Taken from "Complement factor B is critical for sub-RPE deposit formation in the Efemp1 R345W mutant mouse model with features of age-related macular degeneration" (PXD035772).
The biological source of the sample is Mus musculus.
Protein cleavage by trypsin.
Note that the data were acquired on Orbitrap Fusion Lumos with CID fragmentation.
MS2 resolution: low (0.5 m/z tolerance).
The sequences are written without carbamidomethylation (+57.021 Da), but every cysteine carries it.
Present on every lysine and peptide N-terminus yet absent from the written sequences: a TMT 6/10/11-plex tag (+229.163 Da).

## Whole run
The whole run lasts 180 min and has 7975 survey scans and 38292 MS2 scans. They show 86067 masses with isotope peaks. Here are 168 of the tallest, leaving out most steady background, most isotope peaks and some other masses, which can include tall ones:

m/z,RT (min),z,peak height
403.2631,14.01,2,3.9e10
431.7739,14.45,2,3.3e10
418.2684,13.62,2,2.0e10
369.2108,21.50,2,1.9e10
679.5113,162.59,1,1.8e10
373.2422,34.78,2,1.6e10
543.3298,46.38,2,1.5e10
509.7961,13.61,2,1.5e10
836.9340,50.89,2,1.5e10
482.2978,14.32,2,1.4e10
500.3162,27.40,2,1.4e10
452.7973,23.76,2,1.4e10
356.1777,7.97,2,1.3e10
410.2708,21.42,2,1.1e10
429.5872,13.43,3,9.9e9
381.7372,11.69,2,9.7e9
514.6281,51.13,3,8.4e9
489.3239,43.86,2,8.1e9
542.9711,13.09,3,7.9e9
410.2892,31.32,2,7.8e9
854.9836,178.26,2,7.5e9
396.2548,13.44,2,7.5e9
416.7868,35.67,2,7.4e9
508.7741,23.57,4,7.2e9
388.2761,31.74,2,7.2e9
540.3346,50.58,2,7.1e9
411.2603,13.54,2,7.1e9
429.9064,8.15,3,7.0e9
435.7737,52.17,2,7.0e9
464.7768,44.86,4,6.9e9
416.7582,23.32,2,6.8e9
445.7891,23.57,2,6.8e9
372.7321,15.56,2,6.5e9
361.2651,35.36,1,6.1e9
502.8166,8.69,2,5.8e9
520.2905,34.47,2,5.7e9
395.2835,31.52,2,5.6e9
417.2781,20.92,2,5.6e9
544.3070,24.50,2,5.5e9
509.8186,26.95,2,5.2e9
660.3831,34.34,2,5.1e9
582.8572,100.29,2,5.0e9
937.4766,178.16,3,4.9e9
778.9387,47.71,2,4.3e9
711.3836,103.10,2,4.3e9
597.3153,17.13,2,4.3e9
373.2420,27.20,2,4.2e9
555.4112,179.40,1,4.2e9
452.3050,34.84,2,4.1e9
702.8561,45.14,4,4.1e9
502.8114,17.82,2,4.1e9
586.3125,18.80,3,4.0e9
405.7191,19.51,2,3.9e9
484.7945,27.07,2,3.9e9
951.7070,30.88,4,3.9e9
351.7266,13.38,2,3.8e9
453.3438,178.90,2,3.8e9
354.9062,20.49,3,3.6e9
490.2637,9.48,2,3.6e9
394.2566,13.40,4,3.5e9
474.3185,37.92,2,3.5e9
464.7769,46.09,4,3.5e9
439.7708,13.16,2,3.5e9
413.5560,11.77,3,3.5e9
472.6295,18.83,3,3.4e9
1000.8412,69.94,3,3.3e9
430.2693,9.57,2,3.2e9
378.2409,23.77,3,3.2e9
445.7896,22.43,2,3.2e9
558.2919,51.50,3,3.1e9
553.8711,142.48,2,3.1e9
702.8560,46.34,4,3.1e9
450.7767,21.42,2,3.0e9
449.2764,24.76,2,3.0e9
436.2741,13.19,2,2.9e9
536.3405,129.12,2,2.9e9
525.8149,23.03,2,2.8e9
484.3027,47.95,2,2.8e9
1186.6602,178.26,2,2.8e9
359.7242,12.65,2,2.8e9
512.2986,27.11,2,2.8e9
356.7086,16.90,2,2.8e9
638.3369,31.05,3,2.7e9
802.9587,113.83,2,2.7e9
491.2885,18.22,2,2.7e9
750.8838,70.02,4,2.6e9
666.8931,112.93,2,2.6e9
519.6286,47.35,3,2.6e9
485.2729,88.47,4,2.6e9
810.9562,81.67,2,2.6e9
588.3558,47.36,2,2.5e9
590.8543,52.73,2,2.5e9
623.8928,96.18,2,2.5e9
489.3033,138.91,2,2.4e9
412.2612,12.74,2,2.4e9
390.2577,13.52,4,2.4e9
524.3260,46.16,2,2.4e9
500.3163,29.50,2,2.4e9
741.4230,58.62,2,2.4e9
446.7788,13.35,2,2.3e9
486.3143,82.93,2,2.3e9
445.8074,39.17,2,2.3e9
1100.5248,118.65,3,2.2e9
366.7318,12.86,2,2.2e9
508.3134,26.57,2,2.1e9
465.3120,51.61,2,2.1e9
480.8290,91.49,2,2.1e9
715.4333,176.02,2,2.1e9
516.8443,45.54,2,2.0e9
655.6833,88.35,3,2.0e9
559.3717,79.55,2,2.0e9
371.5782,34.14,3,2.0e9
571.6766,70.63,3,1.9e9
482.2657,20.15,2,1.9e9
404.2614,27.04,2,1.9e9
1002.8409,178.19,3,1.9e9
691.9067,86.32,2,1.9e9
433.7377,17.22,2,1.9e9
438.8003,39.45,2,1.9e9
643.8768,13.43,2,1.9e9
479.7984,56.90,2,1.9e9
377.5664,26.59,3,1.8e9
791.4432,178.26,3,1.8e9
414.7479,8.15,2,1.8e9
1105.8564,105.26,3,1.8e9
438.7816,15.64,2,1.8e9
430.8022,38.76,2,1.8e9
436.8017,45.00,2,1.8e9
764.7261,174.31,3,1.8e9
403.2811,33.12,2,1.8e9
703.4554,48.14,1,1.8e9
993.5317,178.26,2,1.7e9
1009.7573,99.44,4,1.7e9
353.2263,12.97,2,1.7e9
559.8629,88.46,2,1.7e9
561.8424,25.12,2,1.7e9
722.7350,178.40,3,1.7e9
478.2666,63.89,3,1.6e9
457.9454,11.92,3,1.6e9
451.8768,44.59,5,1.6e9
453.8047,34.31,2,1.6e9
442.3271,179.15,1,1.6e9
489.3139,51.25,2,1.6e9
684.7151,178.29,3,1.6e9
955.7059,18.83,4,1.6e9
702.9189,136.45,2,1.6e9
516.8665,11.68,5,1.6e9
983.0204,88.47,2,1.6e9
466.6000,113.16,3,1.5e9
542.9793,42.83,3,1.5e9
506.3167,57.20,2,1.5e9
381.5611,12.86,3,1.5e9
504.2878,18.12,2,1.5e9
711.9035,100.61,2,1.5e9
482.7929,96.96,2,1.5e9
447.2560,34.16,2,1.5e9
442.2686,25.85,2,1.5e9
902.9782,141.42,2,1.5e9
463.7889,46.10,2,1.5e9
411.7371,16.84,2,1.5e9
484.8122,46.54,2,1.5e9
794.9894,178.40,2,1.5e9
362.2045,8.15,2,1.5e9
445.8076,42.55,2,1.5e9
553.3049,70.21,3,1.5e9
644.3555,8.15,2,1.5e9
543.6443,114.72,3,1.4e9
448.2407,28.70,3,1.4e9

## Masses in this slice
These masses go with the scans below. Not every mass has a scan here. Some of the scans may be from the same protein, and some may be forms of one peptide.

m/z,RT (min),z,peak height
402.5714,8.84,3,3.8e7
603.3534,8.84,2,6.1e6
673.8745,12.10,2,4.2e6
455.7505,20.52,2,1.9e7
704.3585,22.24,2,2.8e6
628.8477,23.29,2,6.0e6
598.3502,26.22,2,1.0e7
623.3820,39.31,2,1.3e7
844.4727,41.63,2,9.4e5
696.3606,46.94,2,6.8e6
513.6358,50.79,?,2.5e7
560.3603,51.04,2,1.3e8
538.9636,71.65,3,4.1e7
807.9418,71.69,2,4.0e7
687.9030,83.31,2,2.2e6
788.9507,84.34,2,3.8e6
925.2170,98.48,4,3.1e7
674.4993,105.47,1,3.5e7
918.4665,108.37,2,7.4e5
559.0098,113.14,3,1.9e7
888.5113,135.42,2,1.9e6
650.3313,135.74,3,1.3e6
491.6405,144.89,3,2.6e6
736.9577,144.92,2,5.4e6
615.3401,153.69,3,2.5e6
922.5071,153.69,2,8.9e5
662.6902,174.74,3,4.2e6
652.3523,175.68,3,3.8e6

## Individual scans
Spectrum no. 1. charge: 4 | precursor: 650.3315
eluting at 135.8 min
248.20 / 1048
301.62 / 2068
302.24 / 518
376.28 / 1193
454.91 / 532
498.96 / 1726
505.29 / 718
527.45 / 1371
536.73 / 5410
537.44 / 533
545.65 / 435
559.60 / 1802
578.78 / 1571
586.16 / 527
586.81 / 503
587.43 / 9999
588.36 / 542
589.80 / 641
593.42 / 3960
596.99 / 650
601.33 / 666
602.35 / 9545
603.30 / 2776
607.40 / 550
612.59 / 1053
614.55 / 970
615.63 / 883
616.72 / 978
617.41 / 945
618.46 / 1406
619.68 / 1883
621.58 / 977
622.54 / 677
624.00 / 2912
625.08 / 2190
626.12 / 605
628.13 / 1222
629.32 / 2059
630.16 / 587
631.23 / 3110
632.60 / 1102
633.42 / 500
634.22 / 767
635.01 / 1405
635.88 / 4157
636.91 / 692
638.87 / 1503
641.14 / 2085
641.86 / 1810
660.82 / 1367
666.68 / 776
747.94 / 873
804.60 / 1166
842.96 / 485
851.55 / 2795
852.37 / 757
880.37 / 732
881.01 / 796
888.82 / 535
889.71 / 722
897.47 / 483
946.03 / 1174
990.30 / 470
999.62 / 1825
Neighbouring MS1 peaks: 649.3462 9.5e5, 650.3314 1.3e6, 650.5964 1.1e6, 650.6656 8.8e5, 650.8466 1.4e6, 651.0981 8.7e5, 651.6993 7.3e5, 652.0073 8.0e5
Candidate sequences: unidentified

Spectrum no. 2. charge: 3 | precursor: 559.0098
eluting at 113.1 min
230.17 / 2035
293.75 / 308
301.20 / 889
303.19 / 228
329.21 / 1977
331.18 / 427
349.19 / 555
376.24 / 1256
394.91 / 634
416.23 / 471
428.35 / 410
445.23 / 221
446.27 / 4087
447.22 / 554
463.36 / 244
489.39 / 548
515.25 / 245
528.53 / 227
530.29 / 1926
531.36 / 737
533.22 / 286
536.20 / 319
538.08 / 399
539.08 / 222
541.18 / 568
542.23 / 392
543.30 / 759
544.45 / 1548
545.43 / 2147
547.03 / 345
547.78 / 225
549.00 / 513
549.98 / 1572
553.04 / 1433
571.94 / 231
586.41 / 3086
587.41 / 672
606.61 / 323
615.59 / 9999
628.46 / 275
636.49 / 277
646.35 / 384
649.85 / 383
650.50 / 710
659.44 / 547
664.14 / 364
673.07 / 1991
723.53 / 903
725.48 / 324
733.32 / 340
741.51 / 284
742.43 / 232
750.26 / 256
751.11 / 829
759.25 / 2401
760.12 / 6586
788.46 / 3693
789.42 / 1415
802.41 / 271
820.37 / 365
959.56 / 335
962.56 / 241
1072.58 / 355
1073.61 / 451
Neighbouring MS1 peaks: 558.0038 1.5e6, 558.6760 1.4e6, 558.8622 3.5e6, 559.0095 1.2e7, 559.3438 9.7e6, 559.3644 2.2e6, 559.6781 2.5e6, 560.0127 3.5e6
Candidate sequences:
1. TDSLSSLRPIK	0.99
Source protein: Beta-crystallin B2 (Crybb2, P62696)
Fragment ions: 615.59 is y9++, 446.27 is b2, 586.41 is y3, 545.43 is b8++, 673.07 is y10++, 553.04 is parent-H2O+++, 376.24 is y1, 650.50 is b10++, 587.41 is y3 isotope, 447.22 is b2 isotope, 489.39 is y2, 331.18 is b1, 646.35 is b4, 820.37 is b6, 733.32 is b5, 725.48 is y4-NH3, 533.22 is b3, 571.94 is y8++, 303.19 is a1

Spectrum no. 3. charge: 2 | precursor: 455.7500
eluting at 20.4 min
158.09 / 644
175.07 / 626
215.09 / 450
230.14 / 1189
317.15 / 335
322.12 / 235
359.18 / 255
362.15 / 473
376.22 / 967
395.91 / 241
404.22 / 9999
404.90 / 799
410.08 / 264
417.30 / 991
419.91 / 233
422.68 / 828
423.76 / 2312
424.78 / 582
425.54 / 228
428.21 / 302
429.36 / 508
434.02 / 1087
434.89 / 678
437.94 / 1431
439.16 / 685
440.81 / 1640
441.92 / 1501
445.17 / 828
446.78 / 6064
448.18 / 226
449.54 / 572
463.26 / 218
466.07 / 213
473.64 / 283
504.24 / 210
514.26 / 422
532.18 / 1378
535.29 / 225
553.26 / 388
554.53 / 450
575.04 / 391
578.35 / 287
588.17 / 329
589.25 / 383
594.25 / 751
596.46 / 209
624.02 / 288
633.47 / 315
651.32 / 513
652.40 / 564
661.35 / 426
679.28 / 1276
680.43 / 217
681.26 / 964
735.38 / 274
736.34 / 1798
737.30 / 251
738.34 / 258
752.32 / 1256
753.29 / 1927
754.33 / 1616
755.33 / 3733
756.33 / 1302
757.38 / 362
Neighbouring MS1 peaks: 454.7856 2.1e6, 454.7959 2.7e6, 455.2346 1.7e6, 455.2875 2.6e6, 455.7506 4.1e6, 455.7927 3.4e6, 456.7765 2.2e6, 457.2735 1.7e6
Candidate sequences:
1. SGASFGR	0.70
Source protein: Methyl-CpG-binding domain protein 1 (Mbd1, Q9Z2E2), if the peptide is right
Fragment ions: 446.78 is parent-H2O++, 736.34 is b6, 532.18 is b4, 679.28 is b5, 417.30 is a3, 445.17 is b3, 594.25 is y6, 175.07 is y1, 651.32 is a5, 362.15 is y3-NH3, 215.09 is y2-NH3, 661.35 is b5-H2O, 514.26 is b4-H2O, 317.15 is b1, 737.30 is b6 isotope, 448.18 is y4-H2O, 680.43 is b5 isotope, 504.24 is a4

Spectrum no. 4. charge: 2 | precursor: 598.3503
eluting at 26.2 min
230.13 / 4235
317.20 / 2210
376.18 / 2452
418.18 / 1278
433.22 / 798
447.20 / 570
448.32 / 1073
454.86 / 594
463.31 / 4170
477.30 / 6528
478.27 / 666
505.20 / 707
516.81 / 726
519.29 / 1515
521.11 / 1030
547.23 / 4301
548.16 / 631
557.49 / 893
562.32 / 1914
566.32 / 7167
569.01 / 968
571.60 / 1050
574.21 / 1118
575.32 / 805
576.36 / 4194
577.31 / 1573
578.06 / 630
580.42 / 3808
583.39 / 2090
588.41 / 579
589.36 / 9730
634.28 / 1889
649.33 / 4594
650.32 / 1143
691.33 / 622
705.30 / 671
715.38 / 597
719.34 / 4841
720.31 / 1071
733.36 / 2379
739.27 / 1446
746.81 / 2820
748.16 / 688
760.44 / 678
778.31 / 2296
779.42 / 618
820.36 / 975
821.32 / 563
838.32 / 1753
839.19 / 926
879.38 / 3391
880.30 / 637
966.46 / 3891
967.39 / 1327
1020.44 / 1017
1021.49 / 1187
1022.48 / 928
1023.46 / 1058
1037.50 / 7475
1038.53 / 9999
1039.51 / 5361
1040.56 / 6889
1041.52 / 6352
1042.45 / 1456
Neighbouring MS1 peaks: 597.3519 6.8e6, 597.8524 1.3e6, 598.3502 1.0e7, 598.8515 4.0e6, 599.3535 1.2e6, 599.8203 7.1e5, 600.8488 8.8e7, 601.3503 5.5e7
Candidate sequences:
1. STESVSK	0.99
Source protein: Regulation of nuclear pre-mRNA domain-containing protein 2 (Rprd2, Q6NXI6)
Fragment ions: 589.36 is parent-H2O++, 649.33 is y4, 547.23 is b3, 463.31 is y2, 879.38 is y6, 376.18 is y1, 733.36 is b5, 778.31 is y5, 317.20 is b1, 562.32 is y3, 634.28 is b4, 519.29 is a3, 418.18 is b2, 650.32 is y4 isotope, 820.36 is b6, 760.44 is y5-H2O, 705.30 is a5, 880.30 is y6 isotope, 548.16 is b3 isotope, 779.42 is y5 isotope, 715.38 is b5-H2O, 821.32 is b6 isotope

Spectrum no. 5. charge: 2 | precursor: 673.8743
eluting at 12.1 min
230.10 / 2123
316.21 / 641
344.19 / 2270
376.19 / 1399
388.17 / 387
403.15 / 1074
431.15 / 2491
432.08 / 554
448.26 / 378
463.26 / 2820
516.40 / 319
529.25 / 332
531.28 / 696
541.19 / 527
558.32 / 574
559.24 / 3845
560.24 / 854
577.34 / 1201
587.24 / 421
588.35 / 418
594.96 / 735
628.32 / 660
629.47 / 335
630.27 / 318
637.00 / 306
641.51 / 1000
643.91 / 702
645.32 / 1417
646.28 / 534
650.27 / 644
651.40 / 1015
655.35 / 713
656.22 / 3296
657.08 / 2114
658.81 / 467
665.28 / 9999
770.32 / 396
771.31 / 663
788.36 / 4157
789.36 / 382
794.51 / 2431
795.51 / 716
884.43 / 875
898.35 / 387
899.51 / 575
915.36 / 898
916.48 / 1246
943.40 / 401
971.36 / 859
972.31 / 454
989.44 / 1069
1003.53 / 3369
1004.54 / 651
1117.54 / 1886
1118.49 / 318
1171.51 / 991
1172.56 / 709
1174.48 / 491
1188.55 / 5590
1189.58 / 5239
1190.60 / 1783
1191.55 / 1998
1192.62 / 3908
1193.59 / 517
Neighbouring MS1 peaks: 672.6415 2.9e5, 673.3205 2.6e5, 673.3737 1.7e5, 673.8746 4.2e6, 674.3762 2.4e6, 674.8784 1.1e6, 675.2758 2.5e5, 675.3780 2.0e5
Candidate sequences:
1. NSQNPNSK	0.98
Source protein: Integrin alpha-IIb (Itga2b, Q9QUM0)
Fragment ions: 788.36 is y5, 559.24 is b3, 1003.53 is y7, 463.26 is y2, 431.15 is b2, 344.19 is b1, 645.32 is a4, 376.19 is y1, 916.48 is y6, 577.34 is y3, 403.15 is a2, 884.43 is b6, 971.36 is b7, 655.35 is b4-H2O, 531.28 is a3, 771.31 is y5-NH3, 1004.54 is y7 isotope, 316.21 is a1, 899.51 is y6-NH3, 432.08 is b2 isotope, 541.19 is b3-H2O, 972.31 is b7 isotope, 943.40 is a7, 770.32 is b5, 789.36 is y5 isotope

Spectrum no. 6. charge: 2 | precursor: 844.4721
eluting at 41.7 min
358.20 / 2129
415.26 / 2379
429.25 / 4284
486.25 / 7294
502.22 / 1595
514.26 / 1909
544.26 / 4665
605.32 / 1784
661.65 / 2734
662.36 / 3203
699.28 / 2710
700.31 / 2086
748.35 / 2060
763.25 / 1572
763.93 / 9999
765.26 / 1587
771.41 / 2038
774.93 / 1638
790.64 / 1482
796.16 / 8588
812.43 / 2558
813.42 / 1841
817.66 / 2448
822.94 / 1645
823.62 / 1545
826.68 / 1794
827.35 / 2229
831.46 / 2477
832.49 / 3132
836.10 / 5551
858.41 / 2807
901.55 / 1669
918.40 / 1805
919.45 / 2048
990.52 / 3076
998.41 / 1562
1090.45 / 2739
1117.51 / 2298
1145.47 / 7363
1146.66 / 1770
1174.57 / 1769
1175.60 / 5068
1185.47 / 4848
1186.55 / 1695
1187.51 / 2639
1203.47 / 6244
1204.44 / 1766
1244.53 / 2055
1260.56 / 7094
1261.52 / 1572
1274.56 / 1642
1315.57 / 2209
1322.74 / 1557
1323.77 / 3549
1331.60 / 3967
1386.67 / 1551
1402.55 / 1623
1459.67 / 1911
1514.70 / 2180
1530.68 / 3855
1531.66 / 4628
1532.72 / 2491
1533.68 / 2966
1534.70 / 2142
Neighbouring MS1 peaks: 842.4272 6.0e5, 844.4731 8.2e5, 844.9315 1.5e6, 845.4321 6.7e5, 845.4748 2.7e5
Candidate sequences:
1. NAVGQASPEASAK	0.90
Source protein: Microtubule-associated tumor suppressor candidate 2 homolog (Mtus2, Q3UHD3)
Fragment ions: 486.25 is a3, 429.25 is y2-H2O, 699.28 is b5, 831.46 is y6, 415.26 is b2, 1117.51 is y9, 358.20 is y1-H2O, 514.26 is b3, 918.40 is y7, 605.32 is y4, 1174.57 is y10, 901.55 is y7-NH3

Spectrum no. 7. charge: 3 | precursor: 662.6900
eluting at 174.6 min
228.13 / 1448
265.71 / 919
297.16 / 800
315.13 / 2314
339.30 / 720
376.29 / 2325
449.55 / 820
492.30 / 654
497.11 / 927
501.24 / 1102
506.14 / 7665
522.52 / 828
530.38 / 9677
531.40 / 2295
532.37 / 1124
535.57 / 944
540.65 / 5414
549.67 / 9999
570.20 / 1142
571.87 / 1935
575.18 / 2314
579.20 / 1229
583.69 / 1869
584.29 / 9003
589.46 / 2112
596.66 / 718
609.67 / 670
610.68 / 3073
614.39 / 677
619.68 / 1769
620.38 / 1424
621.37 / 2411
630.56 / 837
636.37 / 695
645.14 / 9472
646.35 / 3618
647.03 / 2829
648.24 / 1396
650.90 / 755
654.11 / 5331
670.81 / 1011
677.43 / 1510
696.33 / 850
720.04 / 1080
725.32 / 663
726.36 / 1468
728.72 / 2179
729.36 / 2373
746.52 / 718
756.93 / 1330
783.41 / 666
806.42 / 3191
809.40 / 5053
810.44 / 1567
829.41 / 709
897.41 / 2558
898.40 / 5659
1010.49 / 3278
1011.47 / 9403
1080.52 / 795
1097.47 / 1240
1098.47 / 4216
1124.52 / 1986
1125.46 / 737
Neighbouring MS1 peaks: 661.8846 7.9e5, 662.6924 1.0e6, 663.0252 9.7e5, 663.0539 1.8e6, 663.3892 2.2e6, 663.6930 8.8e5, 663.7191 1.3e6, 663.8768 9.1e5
Candidate sequences:
1. M[+15.9949]YGVLPW[+31.9898]NAFPGK	0.90
Source protein: Myelin proteolipid protein (Plp1, P60202)
Fragment ions: 530.38 is y3, 540.65 is y7++, 809.40 is b5, 729.36 is b10++, 376.29 is y1, 531.40 is y3 isotope, 589.46 is y8++, 1124.52 is b7, 619.68 is b8++, 810.44 is b5 isotope, 677.43 is y4, 579.20 is b3-H2O, 720.04 is b10-H2O++, 265.71 is y3++, 696.33 is b4, 1080.52 is y7, 1125.46 is b7 isotope, 339.30 is y4++

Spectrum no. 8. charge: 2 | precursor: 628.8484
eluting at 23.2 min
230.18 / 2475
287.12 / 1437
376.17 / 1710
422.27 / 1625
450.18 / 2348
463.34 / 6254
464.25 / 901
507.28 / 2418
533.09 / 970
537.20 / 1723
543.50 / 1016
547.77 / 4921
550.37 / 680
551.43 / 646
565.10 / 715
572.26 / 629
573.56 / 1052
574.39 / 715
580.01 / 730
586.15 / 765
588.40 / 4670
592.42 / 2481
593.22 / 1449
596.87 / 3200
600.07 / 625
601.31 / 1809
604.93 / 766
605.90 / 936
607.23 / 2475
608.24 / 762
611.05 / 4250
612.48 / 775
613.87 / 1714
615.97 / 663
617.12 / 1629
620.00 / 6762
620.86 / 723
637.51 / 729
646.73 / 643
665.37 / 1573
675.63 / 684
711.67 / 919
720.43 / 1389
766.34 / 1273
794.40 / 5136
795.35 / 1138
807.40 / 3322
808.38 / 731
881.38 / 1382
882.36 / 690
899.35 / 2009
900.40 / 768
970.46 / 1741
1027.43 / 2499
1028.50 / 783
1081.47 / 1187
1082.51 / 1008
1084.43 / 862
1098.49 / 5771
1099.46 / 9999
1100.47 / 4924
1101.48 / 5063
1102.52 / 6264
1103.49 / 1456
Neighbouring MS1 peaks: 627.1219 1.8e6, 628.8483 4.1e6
Candidate sequences:
1. GYSQESK	0.99
Source protein: G-rich sequence factor 1 (Grsf1, Q8C5Q4)
Fragment ions: 620.00 is parent-H2O++, 463.34 is y2, 794.40 is b5, 807.40 is y5, 592.42 is y3, 450.18 is b2, 970.46 is y6, 537.20 is b3, 376.17 is y1, 422.27 is a2, 665.37 is b4, 287.12 is b1, 720.43 is y4, 881.38 is b6, 766.34 is a5, 795.35 is b5 isotope, 464.25 is y2 isotope, 808.38 is y5 isotope, 882.36 is b6 isotope

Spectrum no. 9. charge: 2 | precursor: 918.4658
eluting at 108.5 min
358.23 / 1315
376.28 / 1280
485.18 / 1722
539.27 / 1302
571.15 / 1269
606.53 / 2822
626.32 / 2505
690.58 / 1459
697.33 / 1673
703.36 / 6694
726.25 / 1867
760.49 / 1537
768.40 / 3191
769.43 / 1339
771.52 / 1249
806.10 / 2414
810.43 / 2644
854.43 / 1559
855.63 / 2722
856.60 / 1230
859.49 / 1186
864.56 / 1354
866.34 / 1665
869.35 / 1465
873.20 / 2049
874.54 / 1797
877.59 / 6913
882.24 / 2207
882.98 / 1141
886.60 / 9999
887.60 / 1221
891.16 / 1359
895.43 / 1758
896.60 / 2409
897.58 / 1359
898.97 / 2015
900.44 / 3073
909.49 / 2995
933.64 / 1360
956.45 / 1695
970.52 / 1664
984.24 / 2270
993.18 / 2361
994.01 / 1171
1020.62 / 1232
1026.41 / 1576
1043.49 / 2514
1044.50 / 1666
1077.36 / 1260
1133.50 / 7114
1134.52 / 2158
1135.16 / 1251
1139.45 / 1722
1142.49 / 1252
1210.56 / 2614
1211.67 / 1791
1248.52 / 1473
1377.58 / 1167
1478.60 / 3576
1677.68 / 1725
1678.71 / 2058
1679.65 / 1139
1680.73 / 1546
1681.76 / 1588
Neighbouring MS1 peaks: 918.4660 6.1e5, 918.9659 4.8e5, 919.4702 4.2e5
Candidate sequences:
1. QTEDYCLASYK	0.99
Source protein: Kunitz-type protease inhibitor 1 (Spint1, Q9R097)
Fragment ions: 1133.50 is y7, 703.36 is b4, 1478.60 is y10, 909.49 is parent-H2O++, 810.43 is y5, 1210.56 is b8, 626.32 is y3, 1134.52 is y7 isotope, 1211.67 is b8 isotope, 1139.45 is b7, 697.33 is y4, 866.34 is b5, 970.52 is y6, 1026.41 is b6, 1248.52 is y8, 358.23 is b1, 539.27 is y2, 376.28 is y1, 571.15 is b3-NH3, 1377.58 is y9

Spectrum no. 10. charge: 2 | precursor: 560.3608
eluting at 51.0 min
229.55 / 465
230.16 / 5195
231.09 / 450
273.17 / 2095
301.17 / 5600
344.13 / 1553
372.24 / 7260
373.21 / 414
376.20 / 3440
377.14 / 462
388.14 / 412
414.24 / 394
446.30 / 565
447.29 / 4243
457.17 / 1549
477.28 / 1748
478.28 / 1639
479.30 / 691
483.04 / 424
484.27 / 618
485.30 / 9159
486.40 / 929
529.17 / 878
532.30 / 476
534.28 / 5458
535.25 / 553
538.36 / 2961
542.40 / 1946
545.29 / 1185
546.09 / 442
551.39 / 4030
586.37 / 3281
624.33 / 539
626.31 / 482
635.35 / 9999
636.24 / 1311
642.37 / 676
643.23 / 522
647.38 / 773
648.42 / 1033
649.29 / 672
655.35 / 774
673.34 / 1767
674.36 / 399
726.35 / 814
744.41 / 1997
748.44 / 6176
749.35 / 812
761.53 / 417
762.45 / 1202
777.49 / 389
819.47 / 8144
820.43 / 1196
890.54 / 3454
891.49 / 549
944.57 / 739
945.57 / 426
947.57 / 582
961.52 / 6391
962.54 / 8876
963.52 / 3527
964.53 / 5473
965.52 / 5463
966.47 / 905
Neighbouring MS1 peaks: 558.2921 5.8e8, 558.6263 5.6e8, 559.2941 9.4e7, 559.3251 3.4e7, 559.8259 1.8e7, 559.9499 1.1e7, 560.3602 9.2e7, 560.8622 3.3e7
Candidate sequences:
1. AALTSAK	0.99
Source protein: Receptor for retinol uptake STRA6 (Stra6, O70491)
Fragment ions: 635.35 is y4, 485.30 is b3, 819.47 is y6, 372.24 is b2, 748.44 is y5, 301.17 is b1, 534.28 is y3, 447.29 is y2, 551.39 is parent-H2O++, 376.20 is y1, 586.37 is b4, 273.17 is a1, 744.41 is b6, 673.34 is b5, 344.13 is a2, 457.17 is a3, 636.24 is y4 isotope, 820.43 is y6 isotope, 486.40 is b3 isotope, 726.35 is b6-H2O, 749.35 is y5 isotope, 655.35 is b5-H2O, 535.25 is y3 isotope, 377.14 is y1 isotope, 373.21 is b2 isotope, 674.36 is b5 isotope

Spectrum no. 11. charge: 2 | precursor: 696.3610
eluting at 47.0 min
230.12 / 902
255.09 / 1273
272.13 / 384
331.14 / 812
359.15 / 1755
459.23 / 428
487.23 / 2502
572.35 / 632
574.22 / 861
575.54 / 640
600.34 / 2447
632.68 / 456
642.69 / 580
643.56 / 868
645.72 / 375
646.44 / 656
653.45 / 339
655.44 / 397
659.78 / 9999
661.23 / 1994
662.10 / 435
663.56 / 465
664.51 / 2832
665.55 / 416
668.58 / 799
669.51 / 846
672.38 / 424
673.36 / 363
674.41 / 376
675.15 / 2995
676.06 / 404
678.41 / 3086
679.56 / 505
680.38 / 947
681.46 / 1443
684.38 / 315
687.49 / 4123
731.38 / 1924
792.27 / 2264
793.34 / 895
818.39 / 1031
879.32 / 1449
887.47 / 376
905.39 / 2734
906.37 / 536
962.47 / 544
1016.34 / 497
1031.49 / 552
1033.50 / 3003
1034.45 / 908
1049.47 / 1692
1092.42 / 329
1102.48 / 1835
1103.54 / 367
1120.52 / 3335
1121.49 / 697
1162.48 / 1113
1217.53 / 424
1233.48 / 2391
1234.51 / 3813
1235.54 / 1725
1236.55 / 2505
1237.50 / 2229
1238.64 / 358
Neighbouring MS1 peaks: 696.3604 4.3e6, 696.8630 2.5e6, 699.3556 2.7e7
Candidate sequences:
1. EQLMSSGSAPR	0.99
Source protein: Synaptotagmin-like protein 2 (Sytl2, Q99N50)
Fragment ions: 687.49 is parent-H2O++, 1120.52 is b9, 1033.50 is y10, 905.39 is y9 or b6, 487.23 is y5 or b2, 600.34 is b3, 792.27 is y8, 661.23 is y7, 731.38 is b4, 1102.48 is b9-H2O, 359.15 is b1, 1049.47 is b8, 255.09 is y2-NH3, 818.39 is b5, 1034.45 is y10 isotope, 793.34 is y8 isotope, 574.22 is y6, 331.14 is a1, 1121.49 is b9 isotope, 572.35 is a3, 1031.49 is b8-H2O, 962.47 is b7, 662.10 is y7 isotope, 459.23 is a2, 1217.53 is b10, 272.13 is y2, 1092.42 is a9

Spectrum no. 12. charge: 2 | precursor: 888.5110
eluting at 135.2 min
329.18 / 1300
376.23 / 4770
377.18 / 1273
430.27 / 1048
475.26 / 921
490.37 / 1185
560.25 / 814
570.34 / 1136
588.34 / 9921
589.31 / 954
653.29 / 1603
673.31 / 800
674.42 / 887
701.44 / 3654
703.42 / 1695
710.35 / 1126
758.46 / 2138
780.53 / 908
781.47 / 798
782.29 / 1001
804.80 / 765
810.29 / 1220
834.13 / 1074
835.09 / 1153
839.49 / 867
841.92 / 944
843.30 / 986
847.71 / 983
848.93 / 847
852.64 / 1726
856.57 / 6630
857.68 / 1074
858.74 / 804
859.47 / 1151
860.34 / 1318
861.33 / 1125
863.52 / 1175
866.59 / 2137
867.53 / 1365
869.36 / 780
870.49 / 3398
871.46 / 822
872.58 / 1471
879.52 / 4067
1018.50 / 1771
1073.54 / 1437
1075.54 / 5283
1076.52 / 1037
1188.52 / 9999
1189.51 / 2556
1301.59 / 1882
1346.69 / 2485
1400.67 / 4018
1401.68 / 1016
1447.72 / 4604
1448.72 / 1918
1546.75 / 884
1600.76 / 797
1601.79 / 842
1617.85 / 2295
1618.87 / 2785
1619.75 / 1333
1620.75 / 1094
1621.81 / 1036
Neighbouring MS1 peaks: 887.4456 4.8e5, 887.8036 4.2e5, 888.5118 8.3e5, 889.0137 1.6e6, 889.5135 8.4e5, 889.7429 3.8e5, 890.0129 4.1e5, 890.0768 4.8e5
Candidate sequences:
1. VTGTIGEGEDLVK	0.99
Source protein: Bifunctional purine biosynthesis protein ATIC (Atic, Q9CWJ9)
Fragment ions: 1188.52 is b10 or y9, 588.34 is y3 or b4, 1075.54 is y8, 376.23 is y1, 1447.72 is y12, 879.52 is parent-H2O++, 1400.67 is b12, 701.44 is b5, 1346.69 is y11, 758.46 is b6, 1448.72 is y12 isotope, 1301.59 is b11, 1018.50 is y7, 703.42 is y4, 1073.54 is b9, 329.18 is b1, 377.18 is y1 isotope, 859.47 is a7, 570.34 is b4-H2O or y3-H2O, 430.27 is b2, 1076.52 is y8 isotope, 1401.68 is b12 isotope, 475.26 is y2, 560.25 is a4, 673.31 is a5, 869.36 is b7-H2O

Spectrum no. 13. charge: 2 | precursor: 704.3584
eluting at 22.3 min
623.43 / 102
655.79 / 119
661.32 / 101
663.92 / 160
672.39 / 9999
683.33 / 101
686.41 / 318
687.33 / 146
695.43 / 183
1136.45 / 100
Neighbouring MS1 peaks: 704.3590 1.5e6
Candidate sequences:
1. EQLM[+15.9949]SSGSAPR	0.60
Source protein: Synaptotagmin-like protein 2 (Sytl2, Q99N50), if the peptide is right
Fragment ions: no ion series assigned

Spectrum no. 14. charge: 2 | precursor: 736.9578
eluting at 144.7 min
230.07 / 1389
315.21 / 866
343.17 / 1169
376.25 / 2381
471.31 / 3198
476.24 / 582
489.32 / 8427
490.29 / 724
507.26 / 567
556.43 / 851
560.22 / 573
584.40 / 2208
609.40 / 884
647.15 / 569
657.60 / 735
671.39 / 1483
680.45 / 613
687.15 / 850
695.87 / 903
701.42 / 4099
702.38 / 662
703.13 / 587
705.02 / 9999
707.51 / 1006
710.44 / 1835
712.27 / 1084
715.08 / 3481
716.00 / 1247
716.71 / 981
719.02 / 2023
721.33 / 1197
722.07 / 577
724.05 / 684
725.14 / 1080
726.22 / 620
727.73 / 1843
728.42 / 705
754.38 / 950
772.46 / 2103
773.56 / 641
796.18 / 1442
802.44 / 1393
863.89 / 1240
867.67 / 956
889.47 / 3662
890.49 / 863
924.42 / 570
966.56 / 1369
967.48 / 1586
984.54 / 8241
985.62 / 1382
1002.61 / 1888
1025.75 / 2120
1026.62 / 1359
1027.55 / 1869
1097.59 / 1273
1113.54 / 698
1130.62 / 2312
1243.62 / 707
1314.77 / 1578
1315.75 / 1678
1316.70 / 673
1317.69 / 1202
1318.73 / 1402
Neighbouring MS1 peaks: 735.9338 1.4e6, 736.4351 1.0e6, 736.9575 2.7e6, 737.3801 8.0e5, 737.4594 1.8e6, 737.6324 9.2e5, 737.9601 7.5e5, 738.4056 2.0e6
Candidate sequences:
1. LQISTPDIK	0.99
Source protein: Interferon regulatory factor 6 (Irf6, P97431)
Fragment ions: 489.32 is y2, 984.54 is b7, 701.42 is y4, 889.47 is y6, 471.31 is b2, 376.25 is y1, 1130.62 is y8, 584.40 is b3, 772.46 is b5, 1002.61 is y7, 967.48 is b7-NH3, 671.39 is b4, 802.44 is y5, 985.62 is b7 isotope, 966.56 is b7-H2O, 1097.59 is b8, 343.17 is b1, 754.38 is b5-H2O, 315.21 is a1, 890.49 is y6 isotope, 556.43 is a3, 490.29 is y2 isotope, 1113.54 is y8-NH3, 702.38 is y4 isotope, 773.56 is b5 isotope

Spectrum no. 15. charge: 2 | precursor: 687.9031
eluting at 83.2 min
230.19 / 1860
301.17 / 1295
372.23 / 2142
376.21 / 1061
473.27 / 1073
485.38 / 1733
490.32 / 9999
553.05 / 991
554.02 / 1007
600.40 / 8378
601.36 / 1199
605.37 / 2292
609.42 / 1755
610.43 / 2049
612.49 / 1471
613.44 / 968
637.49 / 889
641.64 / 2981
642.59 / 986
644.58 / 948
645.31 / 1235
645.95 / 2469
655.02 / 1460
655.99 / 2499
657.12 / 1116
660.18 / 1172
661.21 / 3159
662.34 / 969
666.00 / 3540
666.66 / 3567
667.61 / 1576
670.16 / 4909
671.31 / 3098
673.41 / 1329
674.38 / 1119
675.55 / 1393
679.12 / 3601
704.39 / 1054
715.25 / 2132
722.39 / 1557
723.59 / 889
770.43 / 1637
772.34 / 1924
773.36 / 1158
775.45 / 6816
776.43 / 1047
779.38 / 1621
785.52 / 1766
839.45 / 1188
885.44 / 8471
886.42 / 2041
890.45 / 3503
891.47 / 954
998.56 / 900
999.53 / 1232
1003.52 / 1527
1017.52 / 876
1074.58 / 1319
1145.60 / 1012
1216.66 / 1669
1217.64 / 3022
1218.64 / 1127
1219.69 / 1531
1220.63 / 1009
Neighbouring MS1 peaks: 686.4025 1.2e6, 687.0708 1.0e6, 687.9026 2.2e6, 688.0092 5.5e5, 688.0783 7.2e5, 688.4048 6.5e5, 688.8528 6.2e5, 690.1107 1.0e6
Candidate sequences:
1. AAIDAVDNK	0.99
Source protein: Ankyrin repeat and IBR domain-containing protein 1 (Ankib1, Q6ZPS6)
Fragment ions: 490.32 is y2, 885.44 is b7, 600.40 is b4, 775.45 is y5, 679.12 is parent-H2O++, 890.45 is y6, 605.37 is y3, 372.23 is b2, 886.42 is b7 isotope, 485.38 is b3, 770.43 is b6, 1003.52 is y7, 1074.58 is y8, 301.17 is b1, 999.53 is b8, 601.36 is b4 isotope, 473.27 is y2-NH3, 376.21 is y1, 704.39 is y4, 776.43 is y5 isotope, 891.47 is y6 isotope

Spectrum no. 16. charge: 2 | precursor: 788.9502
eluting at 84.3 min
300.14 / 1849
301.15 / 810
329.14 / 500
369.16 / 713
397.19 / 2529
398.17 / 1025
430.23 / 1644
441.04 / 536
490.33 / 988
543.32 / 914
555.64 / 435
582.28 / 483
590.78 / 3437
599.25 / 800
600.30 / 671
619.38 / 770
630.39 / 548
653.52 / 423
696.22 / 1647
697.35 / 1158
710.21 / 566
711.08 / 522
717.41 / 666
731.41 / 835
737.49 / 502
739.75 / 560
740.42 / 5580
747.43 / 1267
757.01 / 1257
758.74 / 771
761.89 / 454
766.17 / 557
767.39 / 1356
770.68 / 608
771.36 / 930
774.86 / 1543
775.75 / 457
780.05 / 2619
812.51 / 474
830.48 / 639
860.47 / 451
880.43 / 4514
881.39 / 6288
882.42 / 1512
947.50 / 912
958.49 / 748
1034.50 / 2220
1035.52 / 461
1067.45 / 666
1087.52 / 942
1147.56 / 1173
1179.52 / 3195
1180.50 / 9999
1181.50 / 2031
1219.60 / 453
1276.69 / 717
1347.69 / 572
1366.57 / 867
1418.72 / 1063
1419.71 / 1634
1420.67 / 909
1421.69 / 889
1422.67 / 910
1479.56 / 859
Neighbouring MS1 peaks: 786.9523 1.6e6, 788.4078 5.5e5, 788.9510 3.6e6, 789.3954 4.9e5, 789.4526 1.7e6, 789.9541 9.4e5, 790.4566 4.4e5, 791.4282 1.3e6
Candidate sequences:
1. AEISSIQENK	0.99
Source protein: Ankycorbin (Rai14, Q9EP71)
Fragment ions: 780.05 is parent-H2O++, 1034.50 is y7, 430.23 is b2, 747.43 is y4, 1147.56 is y8, 490.33 is y2, 1087.52 is b8, 543.32 is b3, 947.50 is y6, 301.15 is b1, 619.38 is y3, 958.49 is b7, 1276.69 is y9, 717.41 is b5, 830.48 is b6, 630.39 is b4, 812.51 is b6-H2O, 1035.52 is y7 isotope, 860.47 is y5

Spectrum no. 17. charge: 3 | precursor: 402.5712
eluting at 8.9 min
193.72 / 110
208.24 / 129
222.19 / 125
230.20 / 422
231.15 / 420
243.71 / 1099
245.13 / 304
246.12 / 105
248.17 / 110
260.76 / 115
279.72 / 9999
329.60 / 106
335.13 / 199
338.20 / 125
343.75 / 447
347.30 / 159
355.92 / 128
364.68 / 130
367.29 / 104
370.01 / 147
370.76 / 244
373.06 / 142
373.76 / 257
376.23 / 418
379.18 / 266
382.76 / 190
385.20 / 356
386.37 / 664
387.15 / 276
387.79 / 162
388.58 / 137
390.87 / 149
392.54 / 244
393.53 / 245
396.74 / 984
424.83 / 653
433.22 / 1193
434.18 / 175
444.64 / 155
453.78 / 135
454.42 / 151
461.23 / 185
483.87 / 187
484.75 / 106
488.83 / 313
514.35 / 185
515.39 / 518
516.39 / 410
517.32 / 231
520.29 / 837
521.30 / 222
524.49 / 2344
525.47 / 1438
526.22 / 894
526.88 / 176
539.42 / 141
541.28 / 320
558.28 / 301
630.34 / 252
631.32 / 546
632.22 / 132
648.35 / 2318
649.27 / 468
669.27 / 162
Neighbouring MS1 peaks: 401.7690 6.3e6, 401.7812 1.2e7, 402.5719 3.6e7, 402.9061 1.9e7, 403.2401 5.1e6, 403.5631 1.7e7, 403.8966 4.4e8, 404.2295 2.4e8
Candidate sequences:
1. RGN[+0.9840]QSGK	0.99
Source protein: rRNA 2'-O-methyltransferase fibrillarin (Fbl, P35550)
Fragment ions: 279.72 is b3++, 648.35 is y4, 433.22 is y2, 396.74 is parent-H2O+++, 520.29 is y3, 386.37 is b1, 631.32 is y4-NH3, 649.27 is y4 isotope, 343.75 is b4++, 376.23 is y1, 541.28 is b3-NH3, 558.28 is b3, 630.34 is y4-H2O, 521.30 is y3 isotope, 434.18 is y2 isotope, 632.22 is y4-NH3 isotope

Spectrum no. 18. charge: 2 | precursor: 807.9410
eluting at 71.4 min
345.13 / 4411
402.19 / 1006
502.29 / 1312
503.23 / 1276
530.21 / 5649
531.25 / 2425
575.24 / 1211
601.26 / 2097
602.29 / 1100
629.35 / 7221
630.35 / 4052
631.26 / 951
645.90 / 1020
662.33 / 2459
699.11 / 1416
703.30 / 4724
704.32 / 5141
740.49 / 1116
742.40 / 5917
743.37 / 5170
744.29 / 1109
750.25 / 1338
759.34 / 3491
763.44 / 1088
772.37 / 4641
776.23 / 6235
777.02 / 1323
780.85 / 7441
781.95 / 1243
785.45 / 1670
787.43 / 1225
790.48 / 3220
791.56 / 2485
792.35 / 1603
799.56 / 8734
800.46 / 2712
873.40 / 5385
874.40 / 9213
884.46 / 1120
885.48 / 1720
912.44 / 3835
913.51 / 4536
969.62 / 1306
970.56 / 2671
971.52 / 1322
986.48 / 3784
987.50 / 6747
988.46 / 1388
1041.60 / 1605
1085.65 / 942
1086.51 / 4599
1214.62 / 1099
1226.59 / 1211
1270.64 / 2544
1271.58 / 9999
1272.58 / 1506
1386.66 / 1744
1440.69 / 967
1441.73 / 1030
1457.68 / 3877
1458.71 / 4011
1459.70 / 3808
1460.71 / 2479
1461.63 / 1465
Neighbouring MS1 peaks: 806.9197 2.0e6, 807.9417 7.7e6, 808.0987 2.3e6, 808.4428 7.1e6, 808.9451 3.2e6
Candidate sequences:
1. DGQVIGIGAGQQSR	0.99
Source protein: Bifunctional purine biosynthesis protein ATIC (Atic, Q9CWJ9)
Fragment ions: 629.35 is b4, 742.40 is b5, 530.21 is b3, 873.40 is y9, 703.30 is y7, 345.13 is b1, 912.44 is b7, 986.48 is y10, 1270.64 is y13, 531.25 is b3 isotope, 601.26 is a4, 502.29 is a3, 969.62 is b8, 575.24 is y5, 884.46 is a7, 1441.73 is b13 isotope, 402.19 is b2, 1440.69 is b13, 1085.65 is y11

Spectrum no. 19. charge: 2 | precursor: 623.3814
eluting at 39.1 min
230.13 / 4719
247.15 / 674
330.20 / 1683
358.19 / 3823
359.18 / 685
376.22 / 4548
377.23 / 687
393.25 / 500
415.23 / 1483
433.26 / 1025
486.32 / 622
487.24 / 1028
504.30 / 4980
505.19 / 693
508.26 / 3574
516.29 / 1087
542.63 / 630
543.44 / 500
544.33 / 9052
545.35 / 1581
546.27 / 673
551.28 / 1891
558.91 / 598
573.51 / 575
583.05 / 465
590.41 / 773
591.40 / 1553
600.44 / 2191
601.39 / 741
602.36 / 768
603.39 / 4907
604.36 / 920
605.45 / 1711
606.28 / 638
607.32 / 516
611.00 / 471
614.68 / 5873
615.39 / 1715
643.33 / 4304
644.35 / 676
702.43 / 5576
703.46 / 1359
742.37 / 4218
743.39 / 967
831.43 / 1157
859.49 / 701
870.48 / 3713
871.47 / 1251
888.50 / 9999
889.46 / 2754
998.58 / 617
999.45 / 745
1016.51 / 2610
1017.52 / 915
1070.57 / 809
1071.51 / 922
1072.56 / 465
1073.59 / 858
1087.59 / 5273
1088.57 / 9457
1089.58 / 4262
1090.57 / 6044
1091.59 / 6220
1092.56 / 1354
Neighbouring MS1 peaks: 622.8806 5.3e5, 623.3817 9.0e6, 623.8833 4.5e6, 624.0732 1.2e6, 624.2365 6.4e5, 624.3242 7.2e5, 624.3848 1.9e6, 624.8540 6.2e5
Candidate sequences:
1. QGEVVQK	0.99
Source protein: Negative elongation factor B (Nelfb, Q8C4Y3)
Fragment ions: 888.50 is y6, 544.33 is b3, 614.68 is parent-H2O++, 702.43 is y4, 504.30 is y2, 603.39 is y3, 376.22 is y1, 643.33 is b4, 742.37 is b5, 358.19 is b1, 870.48 is b6, 889.46 is y6 isotope, 330.20 is a1, 545.35 is b3 isotope, 415.23 is b2, 703.46 is y4 isotope, 831.43 is y5, 516.29 is a3, 487.24 is y2-NH3, 743.39 is b5 isotope, 604.36 is y3 isotope, 505.19 is y2 isotope, 377.23 is y1 isotope, 644.35 is b4 isotope, 486.32 is y2-H2O

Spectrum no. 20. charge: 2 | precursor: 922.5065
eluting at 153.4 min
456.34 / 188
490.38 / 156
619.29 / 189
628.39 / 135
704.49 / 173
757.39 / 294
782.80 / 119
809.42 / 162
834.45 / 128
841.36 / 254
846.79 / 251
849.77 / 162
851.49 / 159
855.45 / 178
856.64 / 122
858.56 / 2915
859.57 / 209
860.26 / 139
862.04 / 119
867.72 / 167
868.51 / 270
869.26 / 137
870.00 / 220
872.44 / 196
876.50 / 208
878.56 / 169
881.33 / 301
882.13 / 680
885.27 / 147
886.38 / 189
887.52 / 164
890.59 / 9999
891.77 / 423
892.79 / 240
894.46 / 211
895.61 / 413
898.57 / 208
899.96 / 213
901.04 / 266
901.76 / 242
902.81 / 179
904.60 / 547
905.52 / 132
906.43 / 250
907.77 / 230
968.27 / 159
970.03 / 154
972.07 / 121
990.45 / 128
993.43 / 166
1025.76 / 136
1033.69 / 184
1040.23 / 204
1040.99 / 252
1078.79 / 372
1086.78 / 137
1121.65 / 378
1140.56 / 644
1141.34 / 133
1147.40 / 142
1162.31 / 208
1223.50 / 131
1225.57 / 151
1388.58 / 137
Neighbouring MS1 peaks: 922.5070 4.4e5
Candidate sequences:
1. LLTFM[+15.9949]GM[+15.9949]AVENK	0.90
Source protein: Eukaryotic translation initiation factor 3 subunit M (Eif3m, Q99JX4)
Fragment ions: 890.59 is b6-H2O, 1140.56 is y8, 891.77 is b6-H2O isotope

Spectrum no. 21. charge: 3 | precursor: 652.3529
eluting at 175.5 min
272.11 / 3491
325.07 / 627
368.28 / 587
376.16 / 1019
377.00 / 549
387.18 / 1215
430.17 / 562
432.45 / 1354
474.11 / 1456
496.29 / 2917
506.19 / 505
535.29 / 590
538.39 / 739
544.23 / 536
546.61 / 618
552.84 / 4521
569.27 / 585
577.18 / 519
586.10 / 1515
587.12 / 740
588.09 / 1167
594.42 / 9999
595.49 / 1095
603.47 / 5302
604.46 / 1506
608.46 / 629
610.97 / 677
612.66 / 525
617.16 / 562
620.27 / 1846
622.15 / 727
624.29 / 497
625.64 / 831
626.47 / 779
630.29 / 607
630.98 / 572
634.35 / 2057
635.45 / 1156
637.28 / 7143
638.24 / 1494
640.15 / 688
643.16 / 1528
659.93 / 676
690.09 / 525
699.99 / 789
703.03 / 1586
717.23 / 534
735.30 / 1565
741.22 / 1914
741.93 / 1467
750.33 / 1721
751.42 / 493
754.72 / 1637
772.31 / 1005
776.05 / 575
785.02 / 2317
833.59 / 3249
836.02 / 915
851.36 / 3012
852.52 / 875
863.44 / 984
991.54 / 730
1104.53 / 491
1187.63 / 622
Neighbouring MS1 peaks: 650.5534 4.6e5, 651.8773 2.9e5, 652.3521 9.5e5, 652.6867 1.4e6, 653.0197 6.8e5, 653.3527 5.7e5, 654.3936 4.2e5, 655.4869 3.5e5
Candidate sequences:
1. FTGSIQQLTIYSDPR	0.99
Source protein: Collagen alpha-1(XV) chain (Col15a1, O35206)
Fragment ions: 594.42 is b9-H2O++, 637.28 is y5, 603.47 is b9++, 552.84 is b8++, 272.11 is y2, 833.59 is b13-H2O++, 851.36 is y7, 496.29 is b7++, 785.02 is b12++, 741.22 is b11++, 620.27 is y5-NH3, 750.33 is y6, 735.30 is b5, 638.24 is y5 isotope, 474.11 is y4, 387.18 is y3, 376.16 is y6++, 863.44 is b6, 852.52 is y7 isotope, 991.54 is b7, 622.15 is b4, 610.97 is y10++, 659.93 is b10++, 1187.63 is b9-H2O, 535.29 is b3, 776.05 is b12-H2O++, 751.42 is y6 isotope, 1104.53 is b8

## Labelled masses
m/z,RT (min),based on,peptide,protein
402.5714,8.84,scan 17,RGN[+0.9840]QSGK,Fbl
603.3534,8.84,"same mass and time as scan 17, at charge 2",RGN[+0.9840]QSGK,Fbl
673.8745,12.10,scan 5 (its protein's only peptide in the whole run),NSQNPNSK,Itga2b (rests on one peptide)
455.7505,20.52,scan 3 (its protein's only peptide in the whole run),SGASFGR (uncertain),"Mbd1, if the peptide is right (rests on one peptide)"
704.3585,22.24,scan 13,EQLM[+15.9949]SSGSAPR (uncertain),"Sytl2, if the peptide is right"
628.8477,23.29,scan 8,GYSQESK,Grsf1
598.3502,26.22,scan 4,STESVSK,Rprd2
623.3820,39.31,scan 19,QGEVVQK,Nelfb
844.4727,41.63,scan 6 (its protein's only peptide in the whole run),NAVGQASPEASAK,Mtus2 (rests on one peptide)
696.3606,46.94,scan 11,EQLMSSGSAPR,Sytl2
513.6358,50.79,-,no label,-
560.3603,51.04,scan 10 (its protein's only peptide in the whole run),AALTSAK,Stra6 (rests on one peptide)
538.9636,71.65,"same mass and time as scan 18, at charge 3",DGQVIGIGAGQQSR,Atic
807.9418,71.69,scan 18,DGQVIGIGAGQQSR,Atic
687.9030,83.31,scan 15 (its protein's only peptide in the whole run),AAIDAVDNK,Ankib1 (rests on one peptide)
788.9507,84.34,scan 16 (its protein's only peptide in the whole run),AEISSIQENK,Rai14 (rests on one peptide)
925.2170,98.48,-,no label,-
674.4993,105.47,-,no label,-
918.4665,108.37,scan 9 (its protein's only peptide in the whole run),QTEDYCLASYK,Spint1 (rests on one peptide)
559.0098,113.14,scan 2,TDSLSSLRPIK,Crybb2
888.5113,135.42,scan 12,VTGTIGEGEDLVK,Atic
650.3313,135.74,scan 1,no label,-
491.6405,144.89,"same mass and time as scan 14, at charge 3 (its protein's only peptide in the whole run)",LQISTPDIK,Irf6 (rests on one peptide)
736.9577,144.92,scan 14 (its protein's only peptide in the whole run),LQISTPDIK,Irf6 (rests on one peptide)
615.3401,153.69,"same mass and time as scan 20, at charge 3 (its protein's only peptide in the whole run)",LLTFM[+15.9949]GM[+15.9949]AVENK,Eif3m (rests on one peptide)
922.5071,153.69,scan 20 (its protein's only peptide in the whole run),LLTFM[+15.9949]GM[+15.9949]AVENK,Eif3m (rests on one peptide)
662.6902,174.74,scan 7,M[+15.9949]YGVLPW[+31.9898]NAFPGK,Plp1
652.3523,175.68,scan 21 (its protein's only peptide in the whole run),FTGSIQQLTIYSDPR,Col15a1 (rests on one peptide)

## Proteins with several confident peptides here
- Scans 12 and 18: 2 peptides of Bifunctional purine biosynthesis protein ATIC (Atic, Q9CWJ9). These scans cover residues 438-451 and 495-507 of its 592 residues.